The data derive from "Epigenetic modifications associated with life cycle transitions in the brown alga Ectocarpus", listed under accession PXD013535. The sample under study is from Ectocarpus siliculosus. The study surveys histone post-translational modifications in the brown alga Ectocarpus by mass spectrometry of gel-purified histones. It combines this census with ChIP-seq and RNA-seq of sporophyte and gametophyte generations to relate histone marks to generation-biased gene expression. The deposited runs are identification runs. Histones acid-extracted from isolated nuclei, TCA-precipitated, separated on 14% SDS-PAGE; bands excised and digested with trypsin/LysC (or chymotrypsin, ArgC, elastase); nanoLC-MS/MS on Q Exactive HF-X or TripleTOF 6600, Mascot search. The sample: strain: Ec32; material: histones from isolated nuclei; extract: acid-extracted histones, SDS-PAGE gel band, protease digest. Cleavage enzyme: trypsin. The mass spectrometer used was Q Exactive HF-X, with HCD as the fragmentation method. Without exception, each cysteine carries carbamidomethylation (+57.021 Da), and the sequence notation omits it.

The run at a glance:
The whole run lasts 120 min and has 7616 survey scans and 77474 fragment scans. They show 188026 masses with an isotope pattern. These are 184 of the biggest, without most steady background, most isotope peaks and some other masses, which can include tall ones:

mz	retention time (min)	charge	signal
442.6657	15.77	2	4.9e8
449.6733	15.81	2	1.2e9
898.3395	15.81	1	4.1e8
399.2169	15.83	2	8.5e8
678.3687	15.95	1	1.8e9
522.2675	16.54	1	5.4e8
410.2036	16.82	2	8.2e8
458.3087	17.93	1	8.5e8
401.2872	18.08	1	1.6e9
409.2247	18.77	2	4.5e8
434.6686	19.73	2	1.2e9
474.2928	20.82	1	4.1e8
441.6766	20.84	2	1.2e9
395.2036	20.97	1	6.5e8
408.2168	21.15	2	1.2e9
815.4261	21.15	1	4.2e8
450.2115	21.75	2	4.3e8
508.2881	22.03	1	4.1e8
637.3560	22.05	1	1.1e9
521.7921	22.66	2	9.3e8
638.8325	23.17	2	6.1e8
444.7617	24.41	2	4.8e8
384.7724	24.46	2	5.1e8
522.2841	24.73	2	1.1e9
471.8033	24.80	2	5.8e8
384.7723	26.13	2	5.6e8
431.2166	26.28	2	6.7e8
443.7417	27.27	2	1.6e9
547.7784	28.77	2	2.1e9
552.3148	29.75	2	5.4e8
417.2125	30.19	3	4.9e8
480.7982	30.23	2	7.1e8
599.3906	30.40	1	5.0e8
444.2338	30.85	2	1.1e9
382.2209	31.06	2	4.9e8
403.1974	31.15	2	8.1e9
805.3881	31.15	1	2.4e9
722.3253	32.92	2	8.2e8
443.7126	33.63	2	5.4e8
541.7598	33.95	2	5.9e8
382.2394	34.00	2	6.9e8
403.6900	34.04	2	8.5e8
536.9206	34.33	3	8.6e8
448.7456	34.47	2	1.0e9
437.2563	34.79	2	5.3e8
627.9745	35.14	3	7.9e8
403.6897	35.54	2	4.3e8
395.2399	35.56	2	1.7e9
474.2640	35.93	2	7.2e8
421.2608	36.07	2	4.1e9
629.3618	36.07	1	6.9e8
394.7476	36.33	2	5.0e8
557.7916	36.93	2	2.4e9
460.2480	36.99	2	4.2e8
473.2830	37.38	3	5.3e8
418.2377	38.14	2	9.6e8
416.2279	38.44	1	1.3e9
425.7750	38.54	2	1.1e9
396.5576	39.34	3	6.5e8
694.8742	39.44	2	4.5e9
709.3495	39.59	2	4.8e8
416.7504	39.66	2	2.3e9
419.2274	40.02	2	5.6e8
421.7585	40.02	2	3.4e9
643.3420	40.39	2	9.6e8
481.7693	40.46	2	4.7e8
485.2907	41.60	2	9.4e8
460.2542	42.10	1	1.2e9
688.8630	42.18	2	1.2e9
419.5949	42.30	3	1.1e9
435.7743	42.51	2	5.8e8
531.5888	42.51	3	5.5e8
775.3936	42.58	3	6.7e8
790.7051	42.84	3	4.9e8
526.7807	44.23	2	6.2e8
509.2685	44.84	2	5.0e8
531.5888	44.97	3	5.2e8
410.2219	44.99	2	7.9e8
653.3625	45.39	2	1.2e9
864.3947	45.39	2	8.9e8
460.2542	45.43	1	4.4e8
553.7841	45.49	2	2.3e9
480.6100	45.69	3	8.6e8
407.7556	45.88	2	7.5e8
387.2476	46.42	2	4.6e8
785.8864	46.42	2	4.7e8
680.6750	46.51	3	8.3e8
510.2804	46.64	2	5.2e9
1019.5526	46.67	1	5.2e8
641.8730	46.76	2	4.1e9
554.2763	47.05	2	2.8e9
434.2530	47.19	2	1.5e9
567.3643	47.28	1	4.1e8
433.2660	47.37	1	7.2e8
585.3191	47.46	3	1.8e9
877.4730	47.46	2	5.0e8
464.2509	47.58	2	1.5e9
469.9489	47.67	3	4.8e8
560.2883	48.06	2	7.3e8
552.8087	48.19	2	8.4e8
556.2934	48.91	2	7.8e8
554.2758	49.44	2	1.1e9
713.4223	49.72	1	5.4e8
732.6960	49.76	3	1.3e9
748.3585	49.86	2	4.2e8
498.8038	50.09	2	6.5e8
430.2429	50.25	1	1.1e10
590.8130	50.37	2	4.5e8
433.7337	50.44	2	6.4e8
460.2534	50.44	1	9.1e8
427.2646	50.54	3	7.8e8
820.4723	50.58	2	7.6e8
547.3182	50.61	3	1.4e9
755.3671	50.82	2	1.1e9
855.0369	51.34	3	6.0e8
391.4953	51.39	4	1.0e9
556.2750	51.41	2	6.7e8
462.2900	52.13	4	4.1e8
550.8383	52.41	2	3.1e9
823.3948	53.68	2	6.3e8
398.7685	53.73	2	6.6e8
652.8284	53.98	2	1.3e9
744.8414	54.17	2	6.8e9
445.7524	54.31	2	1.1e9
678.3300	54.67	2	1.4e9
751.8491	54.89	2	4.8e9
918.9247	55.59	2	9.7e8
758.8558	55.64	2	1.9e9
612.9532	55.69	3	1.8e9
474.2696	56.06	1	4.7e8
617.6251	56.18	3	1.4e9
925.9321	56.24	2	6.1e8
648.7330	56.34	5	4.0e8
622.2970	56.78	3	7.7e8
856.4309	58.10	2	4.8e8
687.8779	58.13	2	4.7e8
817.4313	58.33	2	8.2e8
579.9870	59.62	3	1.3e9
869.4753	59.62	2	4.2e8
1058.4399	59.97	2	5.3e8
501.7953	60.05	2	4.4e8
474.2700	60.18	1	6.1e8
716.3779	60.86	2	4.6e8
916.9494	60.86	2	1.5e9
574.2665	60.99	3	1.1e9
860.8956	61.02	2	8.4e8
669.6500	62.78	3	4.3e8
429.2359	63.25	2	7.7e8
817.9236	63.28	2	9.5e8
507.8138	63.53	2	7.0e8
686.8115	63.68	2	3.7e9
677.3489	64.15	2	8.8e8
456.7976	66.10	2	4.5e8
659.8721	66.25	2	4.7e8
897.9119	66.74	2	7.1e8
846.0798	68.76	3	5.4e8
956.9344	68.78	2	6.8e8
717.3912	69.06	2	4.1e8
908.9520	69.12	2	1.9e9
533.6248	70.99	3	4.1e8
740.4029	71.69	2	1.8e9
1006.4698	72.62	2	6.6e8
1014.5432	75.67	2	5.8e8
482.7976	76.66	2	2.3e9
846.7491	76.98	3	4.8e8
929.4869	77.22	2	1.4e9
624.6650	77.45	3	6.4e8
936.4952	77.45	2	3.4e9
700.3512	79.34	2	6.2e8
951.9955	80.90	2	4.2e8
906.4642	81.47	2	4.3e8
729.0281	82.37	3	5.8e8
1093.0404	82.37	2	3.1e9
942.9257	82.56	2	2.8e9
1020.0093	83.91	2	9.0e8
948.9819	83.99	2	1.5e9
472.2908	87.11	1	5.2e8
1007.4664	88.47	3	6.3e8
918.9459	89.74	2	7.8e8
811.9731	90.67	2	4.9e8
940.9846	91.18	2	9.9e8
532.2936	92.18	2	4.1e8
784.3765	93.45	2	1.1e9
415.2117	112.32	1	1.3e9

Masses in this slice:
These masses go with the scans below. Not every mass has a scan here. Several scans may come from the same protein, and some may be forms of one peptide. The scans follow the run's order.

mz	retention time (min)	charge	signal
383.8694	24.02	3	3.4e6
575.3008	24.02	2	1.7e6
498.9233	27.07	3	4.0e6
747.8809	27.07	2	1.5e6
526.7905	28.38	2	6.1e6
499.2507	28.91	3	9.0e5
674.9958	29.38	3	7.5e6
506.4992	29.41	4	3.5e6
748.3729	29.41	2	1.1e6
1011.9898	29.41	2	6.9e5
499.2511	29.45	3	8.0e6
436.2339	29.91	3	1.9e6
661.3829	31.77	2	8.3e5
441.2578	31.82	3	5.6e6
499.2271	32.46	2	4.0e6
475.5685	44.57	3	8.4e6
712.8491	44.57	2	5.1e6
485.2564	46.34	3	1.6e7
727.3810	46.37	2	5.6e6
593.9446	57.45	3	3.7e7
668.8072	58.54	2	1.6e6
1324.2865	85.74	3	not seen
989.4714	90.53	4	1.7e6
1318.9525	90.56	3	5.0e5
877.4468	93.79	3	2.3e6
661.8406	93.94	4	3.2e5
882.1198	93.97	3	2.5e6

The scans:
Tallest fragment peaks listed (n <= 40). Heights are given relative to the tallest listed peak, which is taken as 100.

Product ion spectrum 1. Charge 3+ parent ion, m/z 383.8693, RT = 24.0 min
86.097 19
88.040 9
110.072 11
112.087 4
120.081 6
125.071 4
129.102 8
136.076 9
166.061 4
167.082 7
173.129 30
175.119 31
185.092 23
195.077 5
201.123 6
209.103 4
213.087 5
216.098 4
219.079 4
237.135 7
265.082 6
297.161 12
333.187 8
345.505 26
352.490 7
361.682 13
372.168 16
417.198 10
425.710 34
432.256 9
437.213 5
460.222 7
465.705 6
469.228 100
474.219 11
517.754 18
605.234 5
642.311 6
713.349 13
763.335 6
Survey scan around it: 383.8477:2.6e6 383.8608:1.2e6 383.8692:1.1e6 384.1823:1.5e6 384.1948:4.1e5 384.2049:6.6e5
Rank 1: SLVHAGLCHR
Confidence: 99%
Marked peaks: 86.097 (imm L/I), 110.072 (imm H), 112.087 (imm R-NH3), 173.129 (a2), 175.119 (y1), 201.123 (b2), 417.198 (y7-NH3++), 425.710 (y7++), 642.311 (y5), 713.349 (y6)

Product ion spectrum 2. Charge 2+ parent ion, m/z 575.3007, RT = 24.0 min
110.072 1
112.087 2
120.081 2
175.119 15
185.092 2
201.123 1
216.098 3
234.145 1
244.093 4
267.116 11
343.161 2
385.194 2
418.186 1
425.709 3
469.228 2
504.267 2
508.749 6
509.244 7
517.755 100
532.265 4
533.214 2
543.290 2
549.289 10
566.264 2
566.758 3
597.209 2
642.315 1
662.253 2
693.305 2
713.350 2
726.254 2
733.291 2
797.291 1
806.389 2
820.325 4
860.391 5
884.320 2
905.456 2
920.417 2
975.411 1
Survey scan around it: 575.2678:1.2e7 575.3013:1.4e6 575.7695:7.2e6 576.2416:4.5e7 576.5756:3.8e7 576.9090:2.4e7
The same neutral mass as scan 1, in a different charge state and at about the same time. Shared peaks include scan 1's b2, y1, y5, y6 and y7++.
Rank 1: SLVHAGLCHR
Confidence: 90%
Marked peaks: 110.072 (imm H), 112.087 (imm R-NH3), 175.119 (y1), 201.123 (b2), 425.709 (y7++), 642.315 (y5), 713.350 (y6)

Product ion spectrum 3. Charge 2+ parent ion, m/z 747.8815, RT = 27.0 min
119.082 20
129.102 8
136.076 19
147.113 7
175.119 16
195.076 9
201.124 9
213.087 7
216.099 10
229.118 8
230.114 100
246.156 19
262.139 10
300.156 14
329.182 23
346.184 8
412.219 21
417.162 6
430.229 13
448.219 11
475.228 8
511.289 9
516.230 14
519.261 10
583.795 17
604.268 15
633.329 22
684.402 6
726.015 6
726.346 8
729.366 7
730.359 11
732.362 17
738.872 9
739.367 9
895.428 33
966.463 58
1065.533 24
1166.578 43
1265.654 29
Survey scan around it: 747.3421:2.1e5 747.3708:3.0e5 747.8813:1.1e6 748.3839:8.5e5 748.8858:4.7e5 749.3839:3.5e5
Rank 1: TQVTVAYKEENGR
Confidence: 99%
Marked peaks: 136.076 (imm Y), 175.119 (y1), 201.124 (internal VT), 213.087 (b2-NH3), 230.114 (b2), 329.182 (b3), 346.184 (y3), 412.219 (b4-H2O), 430.229 (b4), 448.219 (y7++), 475.228 (y4), 511.289 (b5-H2O), 583.795 (y10++), 604.268 (y5), 633.329 (y11++), 732.362 (y6), 738.872 (parent-H2O++), 739.367 (parent-NH3++), 895.428 (y7), 966.463 (y8), 1065.533 (y9), 1166.578 (y10), 1265.654 (y11)

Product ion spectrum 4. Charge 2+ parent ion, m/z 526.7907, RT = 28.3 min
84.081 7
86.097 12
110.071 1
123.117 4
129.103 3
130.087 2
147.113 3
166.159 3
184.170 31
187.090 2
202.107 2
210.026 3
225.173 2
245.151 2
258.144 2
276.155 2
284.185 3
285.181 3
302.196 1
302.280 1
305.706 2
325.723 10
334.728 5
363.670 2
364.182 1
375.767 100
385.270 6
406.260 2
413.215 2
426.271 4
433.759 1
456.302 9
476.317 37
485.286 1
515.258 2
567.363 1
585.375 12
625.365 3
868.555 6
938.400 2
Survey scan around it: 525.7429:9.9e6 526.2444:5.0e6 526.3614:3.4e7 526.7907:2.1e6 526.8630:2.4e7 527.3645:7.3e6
Rank 1: ADLQEHVIK
Confidence: 90%
Marked peaks: 84.081 (imm K-NH3), 86.097 (imm L/I), 110.071 (imm H), 129.103 (y1-H2O), 130.087 (y1-NH3), 147.113 (y1), 433.759 (y7++), 625.365 (y5)

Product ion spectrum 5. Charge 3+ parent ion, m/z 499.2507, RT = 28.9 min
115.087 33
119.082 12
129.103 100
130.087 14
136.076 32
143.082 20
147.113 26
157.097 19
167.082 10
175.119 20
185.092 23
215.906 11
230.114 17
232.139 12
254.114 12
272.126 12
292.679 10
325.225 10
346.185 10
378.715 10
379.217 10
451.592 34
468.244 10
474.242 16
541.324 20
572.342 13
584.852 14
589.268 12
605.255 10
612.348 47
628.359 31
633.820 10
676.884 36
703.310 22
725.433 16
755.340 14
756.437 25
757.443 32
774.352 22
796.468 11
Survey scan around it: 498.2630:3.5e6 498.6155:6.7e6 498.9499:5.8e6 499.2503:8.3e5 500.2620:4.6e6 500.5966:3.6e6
Rank 1: TQVTVAYKEEN[+0.9840]GR
Confidence: 25%
Marked peaks: 136.076 (imm Y), 175.119 (y1), 230.114 (b2), 232.139 (y2), 605.255 (y5), 633.820 (y11++)

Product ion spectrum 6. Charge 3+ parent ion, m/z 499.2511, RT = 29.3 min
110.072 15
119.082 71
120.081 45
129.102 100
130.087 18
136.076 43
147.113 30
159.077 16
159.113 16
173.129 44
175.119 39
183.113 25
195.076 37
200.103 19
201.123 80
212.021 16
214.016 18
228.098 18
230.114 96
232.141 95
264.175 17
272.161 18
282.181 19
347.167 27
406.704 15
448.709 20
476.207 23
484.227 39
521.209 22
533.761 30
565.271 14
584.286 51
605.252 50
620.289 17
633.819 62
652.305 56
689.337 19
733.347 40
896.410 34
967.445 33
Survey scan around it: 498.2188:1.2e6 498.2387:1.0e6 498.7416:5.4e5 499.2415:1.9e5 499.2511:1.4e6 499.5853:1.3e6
Compared with scan 3, this peptide measures about 0.98 Da heavier. Recurring here: that scan's b2 and y1. Shifted by that mass: that scan's y3 to 347.167, y4 to 476.207, y5 to 605.252, y6 to 733.347, y7 to 896.410.
Rank 1: TQVTVAYKEEN[+0.9840]GR
Confidence: 99%
Marked peaks: 136.076 (imm Y), 173.129 (internal VT-CO), 175.119 (y1), 183.113 (internal VT-H2O), 201.123 (internal VT), 230.114 (b2), 232.141 (y2), 272.161 (internal TVA), 347.167 (y3), 448.709 (y7++), 476.207 (y4), 484.227 (y8++), 533.761 (y9++), 584.286 (y10++), 605.252 (y5), 633.819 (y11++), 652.305 (b12-H2O++), 689.337 (y12-NH3++), 733.347 (y6), 896.410 (y7), 967.445 (y8)

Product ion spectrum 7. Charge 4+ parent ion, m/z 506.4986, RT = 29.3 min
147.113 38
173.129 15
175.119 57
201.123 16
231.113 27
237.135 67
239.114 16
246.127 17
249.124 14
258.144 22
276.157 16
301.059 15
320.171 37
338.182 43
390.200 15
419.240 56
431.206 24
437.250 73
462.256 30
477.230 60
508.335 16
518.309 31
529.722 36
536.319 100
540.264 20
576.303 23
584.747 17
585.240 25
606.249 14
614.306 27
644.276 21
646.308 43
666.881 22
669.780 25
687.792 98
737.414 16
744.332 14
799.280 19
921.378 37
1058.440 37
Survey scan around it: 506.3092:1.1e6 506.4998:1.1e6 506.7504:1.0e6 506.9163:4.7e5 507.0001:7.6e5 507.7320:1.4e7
Rank 1: VHTVVISTQHDDDVSNEK
Confidence: 99%
Marked peaks: 147.113 (y1), 173.129 (internal TV-CO), 201.123 (internal TV), 237.135 (b2), 239.114 (internal HT), 258.144 (y2-H2O), 276.157 (y2), 320.171 (b3-H2O), 338.182 (b3), 390.200 (y3), 437.250 (b4), 477.230 (y4), 518.309 (b5-H2O), 529.722 (y9++), 536.319 (b5), 576.303 (y5), 584.747 (y10-H2O++), 585.240 (y10-NH3++), 644.276 (y11++), 687.792 (y12++), 744.332 (y13++), 921.378 (y8), 1058.440 (y9)

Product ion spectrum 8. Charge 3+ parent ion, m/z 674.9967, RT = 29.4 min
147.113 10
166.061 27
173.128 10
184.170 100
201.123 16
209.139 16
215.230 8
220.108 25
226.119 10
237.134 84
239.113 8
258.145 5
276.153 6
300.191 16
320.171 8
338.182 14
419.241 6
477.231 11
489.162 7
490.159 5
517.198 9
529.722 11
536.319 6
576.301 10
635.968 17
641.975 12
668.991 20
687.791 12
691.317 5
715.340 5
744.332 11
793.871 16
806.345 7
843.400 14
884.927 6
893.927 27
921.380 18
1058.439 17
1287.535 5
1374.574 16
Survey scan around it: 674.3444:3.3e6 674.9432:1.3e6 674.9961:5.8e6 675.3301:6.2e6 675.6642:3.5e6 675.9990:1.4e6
Same neutral mass as scan 7, at another charge and at about the same time. The peaks in common include that scan's y2, y4, y5, y8, y9, y9++, y12++ and y13++.
Rank 1: VHTVVISTQHDDDVSNEK
Confidence: 99%
Marked peaks: 147.113 (y1), 173.128 (internal TV-CO), 201.123 (internal TV), 209.139 (a2), 237.134 (b2), 239.113 (internal HT), 258.145 (y2-H2O), 276.153 (y2), 300.191 (internal TVV), 320.171 (b3-H2O), 338.182 (b3), 419.241 (b8++), 477.231 (y4), 529.722 (y9++), 536.319 (b5), 576.301 (y5), 641.975 (y17+++), 668.991 (parent-H2O+++), 687.791 (y12++), 715.340 (b13-H2O++), 744.332 (y13++), 793.871 (y14++), 806.345 (y7), 843.400 (y15++), 884.927 (y16-H2O++), 893.927 (y16++), 921.380 (y8), 1058.439 (y9), 1287.535 (y11), 1374.574 (y12)

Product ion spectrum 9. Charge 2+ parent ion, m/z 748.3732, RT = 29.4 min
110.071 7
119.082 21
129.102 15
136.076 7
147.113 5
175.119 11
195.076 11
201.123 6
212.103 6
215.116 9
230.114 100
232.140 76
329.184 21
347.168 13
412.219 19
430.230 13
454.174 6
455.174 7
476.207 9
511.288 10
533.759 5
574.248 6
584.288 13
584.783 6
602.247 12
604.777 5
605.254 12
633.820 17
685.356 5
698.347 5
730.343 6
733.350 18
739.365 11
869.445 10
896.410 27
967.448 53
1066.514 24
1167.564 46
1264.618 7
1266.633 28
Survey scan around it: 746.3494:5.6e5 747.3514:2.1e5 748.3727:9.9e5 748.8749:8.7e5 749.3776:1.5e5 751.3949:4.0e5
Same neutral mass as scan 6, in a different charge state and at about the same time. Recurring here: that scan's y4, y5, y6, y7, y8, y9++, y10++ and y11++.
Rank 1: TQVTVAYKEEN[+0.9840]GR
Confidence: 99%
Marked peaks: 136.076 (imm Y), 175.119 (y1), 201.123 (internal VT), 212.103 (b2-H2O), 215.116 (y2-NH3), 230.114 (b2), 232.140 (y2), 329.184 (b3), 347.168 (y3), 412.219 (b4-H2O), 430.230 (b4), 476.207 (y4), 511.288 (b5-H2O), 533.759 (y9++), 584.288 (y10++), 605.254 (y5), 633.820 (y11++), 733.350 (y6), 739.365 (parent-H2O++), 896.410 (y7), 967.448 (y8), 1066.514 (y9), 1167.564 (y10), 1264.618 (b11), 1266.633 (y11)

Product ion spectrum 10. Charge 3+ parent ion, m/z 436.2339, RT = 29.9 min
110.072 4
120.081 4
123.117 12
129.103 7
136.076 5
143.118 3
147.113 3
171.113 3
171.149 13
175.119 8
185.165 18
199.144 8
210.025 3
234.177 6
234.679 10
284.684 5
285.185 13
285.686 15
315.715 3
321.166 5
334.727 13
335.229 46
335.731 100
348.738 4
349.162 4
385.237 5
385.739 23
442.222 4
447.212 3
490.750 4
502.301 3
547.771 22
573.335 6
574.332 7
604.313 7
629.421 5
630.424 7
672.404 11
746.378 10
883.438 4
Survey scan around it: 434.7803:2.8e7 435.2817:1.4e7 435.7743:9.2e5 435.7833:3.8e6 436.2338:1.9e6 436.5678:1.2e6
Rank 1: VIGGPHGDAGLTGR
Confidence: 99%
Marked peaks: 110.072 (imm H), 175.119 (y1), 185.165 (a2), 349.162 (internal GGPH), 442.222 (y9++), 490.750 (y10++), 547.771 (y12++), 574.332 (y6), 604.313 (y13++), 746.378 (y8), 883.438 (y9)

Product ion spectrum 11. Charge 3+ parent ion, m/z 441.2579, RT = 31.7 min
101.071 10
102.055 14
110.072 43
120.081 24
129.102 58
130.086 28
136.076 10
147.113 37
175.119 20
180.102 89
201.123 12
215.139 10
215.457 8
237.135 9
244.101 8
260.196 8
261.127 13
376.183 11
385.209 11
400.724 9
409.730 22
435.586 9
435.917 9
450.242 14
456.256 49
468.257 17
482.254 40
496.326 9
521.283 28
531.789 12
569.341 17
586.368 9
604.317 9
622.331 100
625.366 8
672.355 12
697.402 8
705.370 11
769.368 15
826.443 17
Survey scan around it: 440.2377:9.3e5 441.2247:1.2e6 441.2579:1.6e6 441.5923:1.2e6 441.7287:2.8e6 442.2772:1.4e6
Rank 1: IRADLQEHVIK
Confidence: 99%
Marked peaks: 101.071 (imm Q), 102.055 (imm E), 110.072 (imm H), 129.102 (y1-H2O), 130.086 (y1-NH3), 147.113 (y1), 260.196 (y2), 435.586 (parent-NH3+++), 435.917 (parent-NH3+++ isotope), 456.256 (b4), 482.254 (b8++), 496.326 (y4), 531.789 (b9++), 569.341 (b5), 625.366 (y5), 697.402 (b6), 826.443 (b7)

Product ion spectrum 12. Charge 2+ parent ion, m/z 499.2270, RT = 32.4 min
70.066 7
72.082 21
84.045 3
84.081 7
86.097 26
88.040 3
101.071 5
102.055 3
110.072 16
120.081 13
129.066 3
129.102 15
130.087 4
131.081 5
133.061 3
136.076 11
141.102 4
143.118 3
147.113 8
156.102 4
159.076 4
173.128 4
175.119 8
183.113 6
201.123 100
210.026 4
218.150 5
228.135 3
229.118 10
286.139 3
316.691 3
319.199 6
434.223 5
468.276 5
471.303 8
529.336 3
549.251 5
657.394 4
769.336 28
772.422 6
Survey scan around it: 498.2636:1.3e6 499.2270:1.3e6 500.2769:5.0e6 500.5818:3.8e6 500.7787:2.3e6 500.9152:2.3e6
Rank 1: DIGYDDTAK
Confidence: 99%
Marked peaks: 84.081 (imm K-NH3), 86.097 (imm L/I), 88.040 (a1), 129.102 (y1-H2O), 130.087 (y1-NH3), 136.076 (imm Y), 147.113 (y1), 201.123 (a2), 218.150 (y2), 229.118 (b2), 286.139 (b3), 319.199 (y3), 434.223 (y4), 549.251 (y5), 769.336 (y7)

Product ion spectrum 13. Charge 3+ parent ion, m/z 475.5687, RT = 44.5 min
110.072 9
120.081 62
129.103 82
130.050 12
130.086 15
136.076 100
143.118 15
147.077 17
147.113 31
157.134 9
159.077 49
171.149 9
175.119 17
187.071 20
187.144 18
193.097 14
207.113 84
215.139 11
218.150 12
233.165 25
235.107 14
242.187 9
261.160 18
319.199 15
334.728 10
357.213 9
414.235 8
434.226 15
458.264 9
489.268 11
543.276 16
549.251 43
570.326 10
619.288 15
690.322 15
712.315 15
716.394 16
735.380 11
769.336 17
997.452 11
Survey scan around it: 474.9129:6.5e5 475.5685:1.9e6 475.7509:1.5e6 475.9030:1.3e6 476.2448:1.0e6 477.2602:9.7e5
Against scan 12, this peptide measures about 427.24 Da heavier. Recurring here: scan 12's y1, y2, y3, y4, y5 and y7.
Rank 1: DALKDIGYDDTAK
Confidence: 99%
Marked peaks: 129.103 (y1-H2O), 130.086 (y1-NH3), 136.076 (imm Y), 147.113 (y1), 159.077 (a2), 187.071 (b2), 218.150 (y2), 242.187 (internal LK), 319.199 (y3), 357.213 (internal LKD), 414.235 (internal KDIG), 434.226 (y4), 543.276 (b5), 549.251 (y5), 712.315 (y6), 769.336 (y7), 997.452 (y9)

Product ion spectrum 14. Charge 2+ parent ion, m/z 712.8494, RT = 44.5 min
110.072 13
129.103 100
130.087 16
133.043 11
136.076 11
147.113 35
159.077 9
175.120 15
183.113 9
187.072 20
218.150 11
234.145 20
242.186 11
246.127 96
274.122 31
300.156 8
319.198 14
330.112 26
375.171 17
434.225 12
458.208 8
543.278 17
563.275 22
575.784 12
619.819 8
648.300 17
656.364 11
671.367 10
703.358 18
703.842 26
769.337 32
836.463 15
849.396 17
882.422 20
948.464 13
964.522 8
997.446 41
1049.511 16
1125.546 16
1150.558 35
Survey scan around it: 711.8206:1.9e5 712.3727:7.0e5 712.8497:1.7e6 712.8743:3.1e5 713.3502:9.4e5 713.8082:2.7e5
Same neutral mass as scan 13, in a different charge state and at about the same time. The peaks in common include scan 13's b2, b5, y1, y2, y3, y4, y7 and y9.
Rank 1: DALKDIGYDDTAK
Confidence: 99%
Marked peaks: 129.103 (y1-H2O), 130.087 (y1-NH3), 136.076 (imm Y), 147.113 (y1), 159.077 (a2), 187.072 (b2), 218.150 (y2), 300.156 (b3), 319.198 (y3), 434.225 (y4), 543.278 (b5), 563.275 (y10++), 619.819 (y11++), 656.364 (b6), 703.842 (parent-H2O++), 769.337 (y7), 882.422 (y8), 997.446 (y9), 1125.546 (y10)

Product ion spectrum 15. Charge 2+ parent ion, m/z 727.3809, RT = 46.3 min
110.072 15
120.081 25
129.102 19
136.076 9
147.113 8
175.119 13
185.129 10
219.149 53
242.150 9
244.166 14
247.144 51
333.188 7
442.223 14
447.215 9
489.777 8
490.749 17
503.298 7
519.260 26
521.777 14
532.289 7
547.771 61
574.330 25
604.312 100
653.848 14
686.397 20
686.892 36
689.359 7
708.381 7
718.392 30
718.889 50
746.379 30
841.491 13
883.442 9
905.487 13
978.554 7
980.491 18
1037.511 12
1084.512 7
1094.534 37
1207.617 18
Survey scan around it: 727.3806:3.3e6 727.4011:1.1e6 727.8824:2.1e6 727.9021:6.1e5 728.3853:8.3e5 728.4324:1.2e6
Compared with scan 10, this peptide measures about 147.07 Da heavier. Recurring here: that scan's y1, y6, y8, y9, y9++, y10++, y12++ and y13++.
Rank 1: FVIGGPHGDAGLTGR
Confidence: 99%
Marked peaks: 110.072 (imm H), 120.081 (imm F), 175.119 (y1), 219.149 (a2), 242.150 (internal AGL), 247.144 (b2), 333.188 (y3), 442.223 (y9++), 490.749 (y10++), 503.298 (y5), 519.260 (y11++), 547.771 (y12++), 574.330 (y6), 604.312 (y13++), 653.848 (y14++), 689.359 (y7), 708.381 (b7), 746.379 (y8), 883.442 (y9), 980.491 (y10), 1037.511 (y11), 1094.534 (y12), 1207.617 (y13)

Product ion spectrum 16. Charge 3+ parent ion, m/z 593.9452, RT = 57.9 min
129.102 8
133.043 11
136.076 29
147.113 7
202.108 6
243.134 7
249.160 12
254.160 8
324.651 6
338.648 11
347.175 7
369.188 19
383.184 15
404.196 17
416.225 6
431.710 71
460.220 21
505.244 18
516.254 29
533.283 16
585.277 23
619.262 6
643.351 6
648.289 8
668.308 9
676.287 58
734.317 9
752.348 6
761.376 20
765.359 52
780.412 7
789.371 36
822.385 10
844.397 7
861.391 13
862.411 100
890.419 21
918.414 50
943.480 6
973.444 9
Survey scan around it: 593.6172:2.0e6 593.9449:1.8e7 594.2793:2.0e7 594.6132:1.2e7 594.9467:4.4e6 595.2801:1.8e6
Rank 1: YLDDDTIYHLNPSGR at M+1
Confidence: 60%
Next best: YLDDDTIYHLN[+0.9840]PSGR [10%]
The extra dalton could be deamidation or an isotope peak.
Marked peaks for the first candidate: 136.076 (imm Y), 249.160 (a2), 416.225 (y4), 643.351 (y6), 765.359 (b13-H2O++), 780.412 (y7), 943.480 (y8)

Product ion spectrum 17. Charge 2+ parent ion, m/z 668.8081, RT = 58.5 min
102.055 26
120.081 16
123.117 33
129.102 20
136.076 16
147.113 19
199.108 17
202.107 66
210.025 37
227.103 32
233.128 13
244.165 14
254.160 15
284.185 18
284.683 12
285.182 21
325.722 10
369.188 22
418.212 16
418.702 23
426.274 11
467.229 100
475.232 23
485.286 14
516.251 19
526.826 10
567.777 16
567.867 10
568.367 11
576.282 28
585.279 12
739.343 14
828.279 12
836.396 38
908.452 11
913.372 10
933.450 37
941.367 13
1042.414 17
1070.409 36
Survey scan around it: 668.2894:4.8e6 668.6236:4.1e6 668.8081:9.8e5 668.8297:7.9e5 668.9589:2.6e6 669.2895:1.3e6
Rank 1: SDPEFTWETPK
Confidence: 90%
Marked peaks: 102.055 (imm E), 120.081 (imm F), 129.102 (y1-H2O), 147.113 (y1), 244.165 (y2), 567.777 (y9++), 908.452 (y7)

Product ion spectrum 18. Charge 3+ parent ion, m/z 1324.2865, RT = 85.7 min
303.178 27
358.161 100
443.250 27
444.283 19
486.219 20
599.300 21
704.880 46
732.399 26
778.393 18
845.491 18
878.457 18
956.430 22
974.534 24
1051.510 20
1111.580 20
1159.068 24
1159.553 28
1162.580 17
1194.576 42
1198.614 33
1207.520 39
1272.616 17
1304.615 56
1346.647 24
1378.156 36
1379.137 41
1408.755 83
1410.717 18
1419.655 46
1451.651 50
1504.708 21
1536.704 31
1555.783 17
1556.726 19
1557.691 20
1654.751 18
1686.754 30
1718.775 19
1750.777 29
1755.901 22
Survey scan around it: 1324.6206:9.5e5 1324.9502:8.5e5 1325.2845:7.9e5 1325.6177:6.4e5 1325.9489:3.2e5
Rank 1: IEDIGAGDQGIM[+15.9949]FGYATDETDSLM[+15.9949]PLSHELSTQIGAR
Confidence: 99%
Marked peaks: 303.178 (y3), 358.161 (b3), 599.300 (b6), 704.880 (y13++), 732.399 (y7), 778.393 (y14++), 845.491 (y8), 878.457 (y16++), 956.430 (b10), 974.534 (y9), 1051.510 (b11-H2O), 1111.580 (y10), 1159.068 (y21++), 1194.576 (y22++), 1198.614 (y11), 1272.616 (y24-CH4SO++), 1304.615 (y24++), 1378.156 (y25++), 1408.755 (y13), 1451.651 (y26++), 1504.708 (y28-CH4SO++), 1536.704 (y28++), 1555.783 (y14), 1654.751 (b16), 1686.754 (y31++), 1750.777 (y33++), 1755.901 (y16)

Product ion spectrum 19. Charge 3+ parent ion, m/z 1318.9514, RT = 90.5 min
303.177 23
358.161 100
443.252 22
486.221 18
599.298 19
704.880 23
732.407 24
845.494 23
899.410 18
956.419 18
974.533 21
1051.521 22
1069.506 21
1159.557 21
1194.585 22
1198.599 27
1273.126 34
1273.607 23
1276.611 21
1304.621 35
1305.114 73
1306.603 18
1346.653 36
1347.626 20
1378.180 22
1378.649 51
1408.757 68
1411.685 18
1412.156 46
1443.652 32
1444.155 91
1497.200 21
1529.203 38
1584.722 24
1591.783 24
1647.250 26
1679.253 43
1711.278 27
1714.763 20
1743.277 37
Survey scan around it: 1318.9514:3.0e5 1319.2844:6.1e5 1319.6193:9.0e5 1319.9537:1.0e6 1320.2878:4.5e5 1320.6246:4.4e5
Relative to scan 18, this peptide measures about 16.01 Da lighter. Shared peaks include scan 18's y7, y8, y9, y11, y13, y13++, y22++ and y24++. Shifted by that mass, divided by the ion's charge: that scan's y26++ to 1443.652.
Rank 1: IEDIGAGDQGIMFGYATDETDSLM[+15.9949]PLSHELSTQIGAR
Confidence: 90%
Marked peaks: 303.177 (y3), 358.161 (b3), 599.298 (b6), 704.880 (y13++), 732.407 (y7), 845.494 (y8), 899.410 (b9), 956.419 (b10), 974.533 (y9), 1051.521 (b11-H2O), 1069.506 (b11), 1194.585 (y22++), 1198.599 (y11), 1304.621 (y24++), 1305.114 (y24++ isotope), 1347.626 (b13), 1408.757 (y13), 1443.652 (y26++), 1444.155 (y26++ isotope), 1647.250 (b31-NH3++)

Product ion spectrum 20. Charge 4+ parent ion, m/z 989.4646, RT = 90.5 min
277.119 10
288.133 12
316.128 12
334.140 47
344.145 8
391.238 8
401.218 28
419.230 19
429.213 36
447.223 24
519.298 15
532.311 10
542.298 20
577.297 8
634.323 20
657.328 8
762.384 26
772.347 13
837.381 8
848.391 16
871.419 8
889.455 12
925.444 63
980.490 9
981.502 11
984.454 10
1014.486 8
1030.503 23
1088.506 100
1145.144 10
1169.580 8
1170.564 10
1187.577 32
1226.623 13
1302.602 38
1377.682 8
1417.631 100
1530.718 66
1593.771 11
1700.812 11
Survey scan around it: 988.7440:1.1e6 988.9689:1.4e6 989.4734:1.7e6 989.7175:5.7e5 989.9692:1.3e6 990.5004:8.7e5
Rank 1: IEDIGAGDQGIMFGYATDETDSLM[+15.9949]PLSHELSTQIGAR
Confidence: 35%
Next best: IEDIGAGDQGIM[+15.9949]FGYATDETDSLMPLSHELSTQIGAR [25%]
Same sequence; the site is what is uncertain.
Marked peaks for the first candidate: none made
Looks chimeric with: EFGLLDDVYYQDQMLK [z=2] - 277.119 (b2), 334.140 (b3), 391.238 (y3), 447.223 (b4), 519.298 (y4), 634.323 (y5), 762.384 (y6), 925.444 (y7), 1088.506 (y8), 1187.577 (y9), 1302.602 (y10), 1417.631 (y11), 1530.718 (y12), 1700.812 (y14)

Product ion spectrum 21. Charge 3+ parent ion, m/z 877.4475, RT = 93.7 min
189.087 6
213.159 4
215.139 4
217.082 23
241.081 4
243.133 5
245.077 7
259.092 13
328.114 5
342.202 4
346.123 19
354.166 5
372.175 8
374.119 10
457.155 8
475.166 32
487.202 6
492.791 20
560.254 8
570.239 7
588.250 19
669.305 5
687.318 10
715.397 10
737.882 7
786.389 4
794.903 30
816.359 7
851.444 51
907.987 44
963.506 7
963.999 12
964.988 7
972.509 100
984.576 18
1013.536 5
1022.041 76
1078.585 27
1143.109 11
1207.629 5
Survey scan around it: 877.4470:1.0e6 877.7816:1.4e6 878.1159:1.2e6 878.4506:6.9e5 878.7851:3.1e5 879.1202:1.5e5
Rank 1: TDEELVEIINNNFDLRPGCLLR
Confidence: 99%
Marked peaks: 189.087 (a2), 213.159 (internal LV), 215.139 (internal EL-CO), 217.082 (b2), 241.081 (internal EE-H2O), 243.133 (internal EL), 245.077 (internal DE), 259.092 (internal EE), 328.114 (b3-H2O), 342.202 (internal ELV), 346.123 (b3), 354.166 (internal EEL-H2O), 372.175 (internal EEL), 374.119 (internal DEE), 457.155 (b4-H2O), 475.166 (b4), 487.202 (internal DEEL), 492.791 (y8++), 560.254 (a5), 570.239 (b5-H2O), 588.250 (b5), 669.305 (b6-H2O), 687.318 (b6), 715.397 (y6), 737.882 (y12++), 786.389 (y13-NH3++), 794.903 (y13++), 816.359 (b7), 851.444 (y14++), 907.987 (y15++), 963.506 (y16-H2O++), 963.999 (y16-NH3++), 972.509 (y16++), 984.576 (y8), 1013.536 (y17-NH3++), 1022.041 (y17++), 1078.585 (y18++), 1143.109 (y19++), 1207.629 (y20++)

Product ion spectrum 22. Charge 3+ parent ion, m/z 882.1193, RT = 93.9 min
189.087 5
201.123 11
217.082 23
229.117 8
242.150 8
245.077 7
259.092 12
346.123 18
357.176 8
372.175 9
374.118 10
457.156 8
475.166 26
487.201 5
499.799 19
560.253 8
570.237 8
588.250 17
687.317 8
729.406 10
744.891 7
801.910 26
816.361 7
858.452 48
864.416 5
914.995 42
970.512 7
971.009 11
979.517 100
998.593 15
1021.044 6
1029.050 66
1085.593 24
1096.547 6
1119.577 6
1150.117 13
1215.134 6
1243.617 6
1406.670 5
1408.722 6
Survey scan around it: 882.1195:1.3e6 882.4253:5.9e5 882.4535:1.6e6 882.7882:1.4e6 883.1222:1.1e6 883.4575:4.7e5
Relative to scan 21, the neutral mass is about 14.02 Da heavier. The peaks in common include that scan's b2, b3, b4, b5, b6 and b7. Moved by the same mass, divided by the ion's charge: scan 21's y6 to 729.406, y8 to 998.593, y8++ to 499.799, y12++ to 744.891, y13++ to 801.910.
Rank 1: TDEELVEIINNNFDLRPGCLLR[+14.0157]
Confidence: 65%
Next best: TDEELVEIINNNFDLR[+14.0157]PGCLLR [20%]
Same sequence; the site is what is uncertain.
Marked peaks for the first candidate: 189.087 (a2), 201.123 (internal VE-CO), 217.082 (b2), 229.117 (internal VE), 245.077 (internal DE), 259.092 (internal EE), 346.123 (b3), 372.175 (internal EEL), 374.118 (internal DEE), 457.156 (b4-H2O), 475.166 (b4), 487.201 (internal DEEL), 499.799 (y8++), 560.253 (a5), 570.237 (b5-H2O), 588.250 (b5), 687.317 (b6), 729.406 (y6), 744.891 (y12++), 801.910 (y13++), 816.361 (b7), 858.452 (y14++), 914.995 (y15++), 970.512 (y16-H2O++), 971.009 (y16-NH3++), 979.517 (y16++), 998.593 (y8), 1029.050 (y17++), 1085.593 (y18++), 1150.117 (y19++)

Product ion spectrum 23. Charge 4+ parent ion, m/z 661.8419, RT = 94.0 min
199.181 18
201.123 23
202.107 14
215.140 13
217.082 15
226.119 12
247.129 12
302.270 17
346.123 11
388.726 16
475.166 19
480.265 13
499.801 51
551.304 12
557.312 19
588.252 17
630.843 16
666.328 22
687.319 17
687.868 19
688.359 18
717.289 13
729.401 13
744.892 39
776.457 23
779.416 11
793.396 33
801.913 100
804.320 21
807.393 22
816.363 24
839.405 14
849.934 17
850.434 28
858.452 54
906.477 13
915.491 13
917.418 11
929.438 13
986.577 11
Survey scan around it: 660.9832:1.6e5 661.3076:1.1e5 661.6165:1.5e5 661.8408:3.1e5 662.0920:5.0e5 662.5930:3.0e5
Rank 1: TDEELVEIINNNFDLRPGCLLR[+14.0157]
Confidence: 45%
Next best: TDEELVEIINNNFDLR[+14.0157]PGCLLR [40%]
Same sequence; the site is what is uncertain.
Marked peaks for the first candidate: 217.082 (b2), 346.123 (b3), 475.166 (b4), 499.801 (y8++), 557.312 (y9++), 588.252 (b5), 630.843 (y10++), 687.319 (b6), 687.868 (y11++), 729.401 (y6), 744.892 (y12++), 793.396 (y13-NH3++), 801.913 (y13++), 816.363 (b7), 849.934 (y14-NH3++), 850.434 (y14-NH3++ isotope), 858.452 (y14++), 906.477 (y15-NH3++), 929.438 (b8)

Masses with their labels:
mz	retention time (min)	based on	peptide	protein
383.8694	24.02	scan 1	SLVHAGLCHR	SAMS1
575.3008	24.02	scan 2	SLVHAGLCHR	SAMS1
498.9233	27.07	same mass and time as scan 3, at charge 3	TQVTVAYKEENGR	SAMS1
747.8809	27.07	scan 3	TQVTVAYKEENGR	SAMS1
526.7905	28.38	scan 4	ADLQEHVIK	SAMS1
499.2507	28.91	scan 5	TQVTVAYKEEN[+0.9840]GR (only a guess)	SAMS1, if the peptide is right
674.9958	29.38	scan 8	VHTVVISTQHDDDVSNEK	SAMS1
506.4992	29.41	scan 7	VHTVVISTQHDDDVSNEK	SAMS1
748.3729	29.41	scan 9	TQVTVAYKEEN[+0.9840]GR	SAMS1
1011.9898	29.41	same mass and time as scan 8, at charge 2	VHTVVISTQHDDDVSNEK	SAMS1
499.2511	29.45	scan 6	TQVTVAYKEEN[+0.9840]GR	SAMS1
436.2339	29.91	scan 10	VIGGPHGDAGLTGR	SAMS1
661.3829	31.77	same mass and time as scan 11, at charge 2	IRADLQEHVIK	SAMS1
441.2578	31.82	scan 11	IRADLQEHVIK	SAMS1
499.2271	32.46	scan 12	DIGYDDTAK	SAMS1
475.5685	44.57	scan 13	DALKDIGYDDTAK	SAMS1
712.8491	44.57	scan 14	DALKDIGYDDTAK	SAMS1
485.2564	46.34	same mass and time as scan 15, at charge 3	FVIGGPHGDAGLTGR	SAMS1
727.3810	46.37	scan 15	FVIGGPHGDAGLTGR	SAMS1
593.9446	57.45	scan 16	YLDDDTIYHLNPSGR at M+1 (uncertain)	SAMS1, if the peptide is right
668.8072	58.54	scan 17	SDPEFTWETPK	SAMS1
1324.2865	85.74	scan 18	IEDIGAGDQGIM[+15.9949]FGYATDETDSLM[+15.9949]PLSHELSTQIGAR	SAMS1
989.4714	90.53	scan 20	IEDIGAGDQGIMFGYATDETDSLM[+15.9949]PLSHELSTQIGAR (only a guess)	SAMS1, if the peptide is right
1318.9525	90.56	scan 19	IEDIGAGDQGIMFGYATDETDSLM[+15.9949]PLSHELSTQIGAR	SAMS1
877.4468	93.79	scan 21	TDEELVEIINNNFDLRPGCLLR	SAMS1
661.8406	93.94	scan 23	TDEELVEIINNNFDLRPGCLLR[+14.0157] (site uncertain)	SAMS1
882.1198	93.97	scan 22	TDEELVEIINNNFDLRPGCLLR[+14.0157] (site uncertain)	SAMS1

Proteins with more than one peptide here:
- Scans 1, 2, 3, 4, 6, 7, 8, 9, 10, 11, 12, 13, 14, 15, 17, 18, 19, 21, 22 and 23: 12 peptides of S-adenosylmethionine synthase (SAMS1, D7FN56). These scans cover residues 82-94, 123-159, 178-190, 196-224, 246-260, 300-309, 341-362 and 383-393 of its 397 residues. Scans 5, 16 and 20 may belong here too.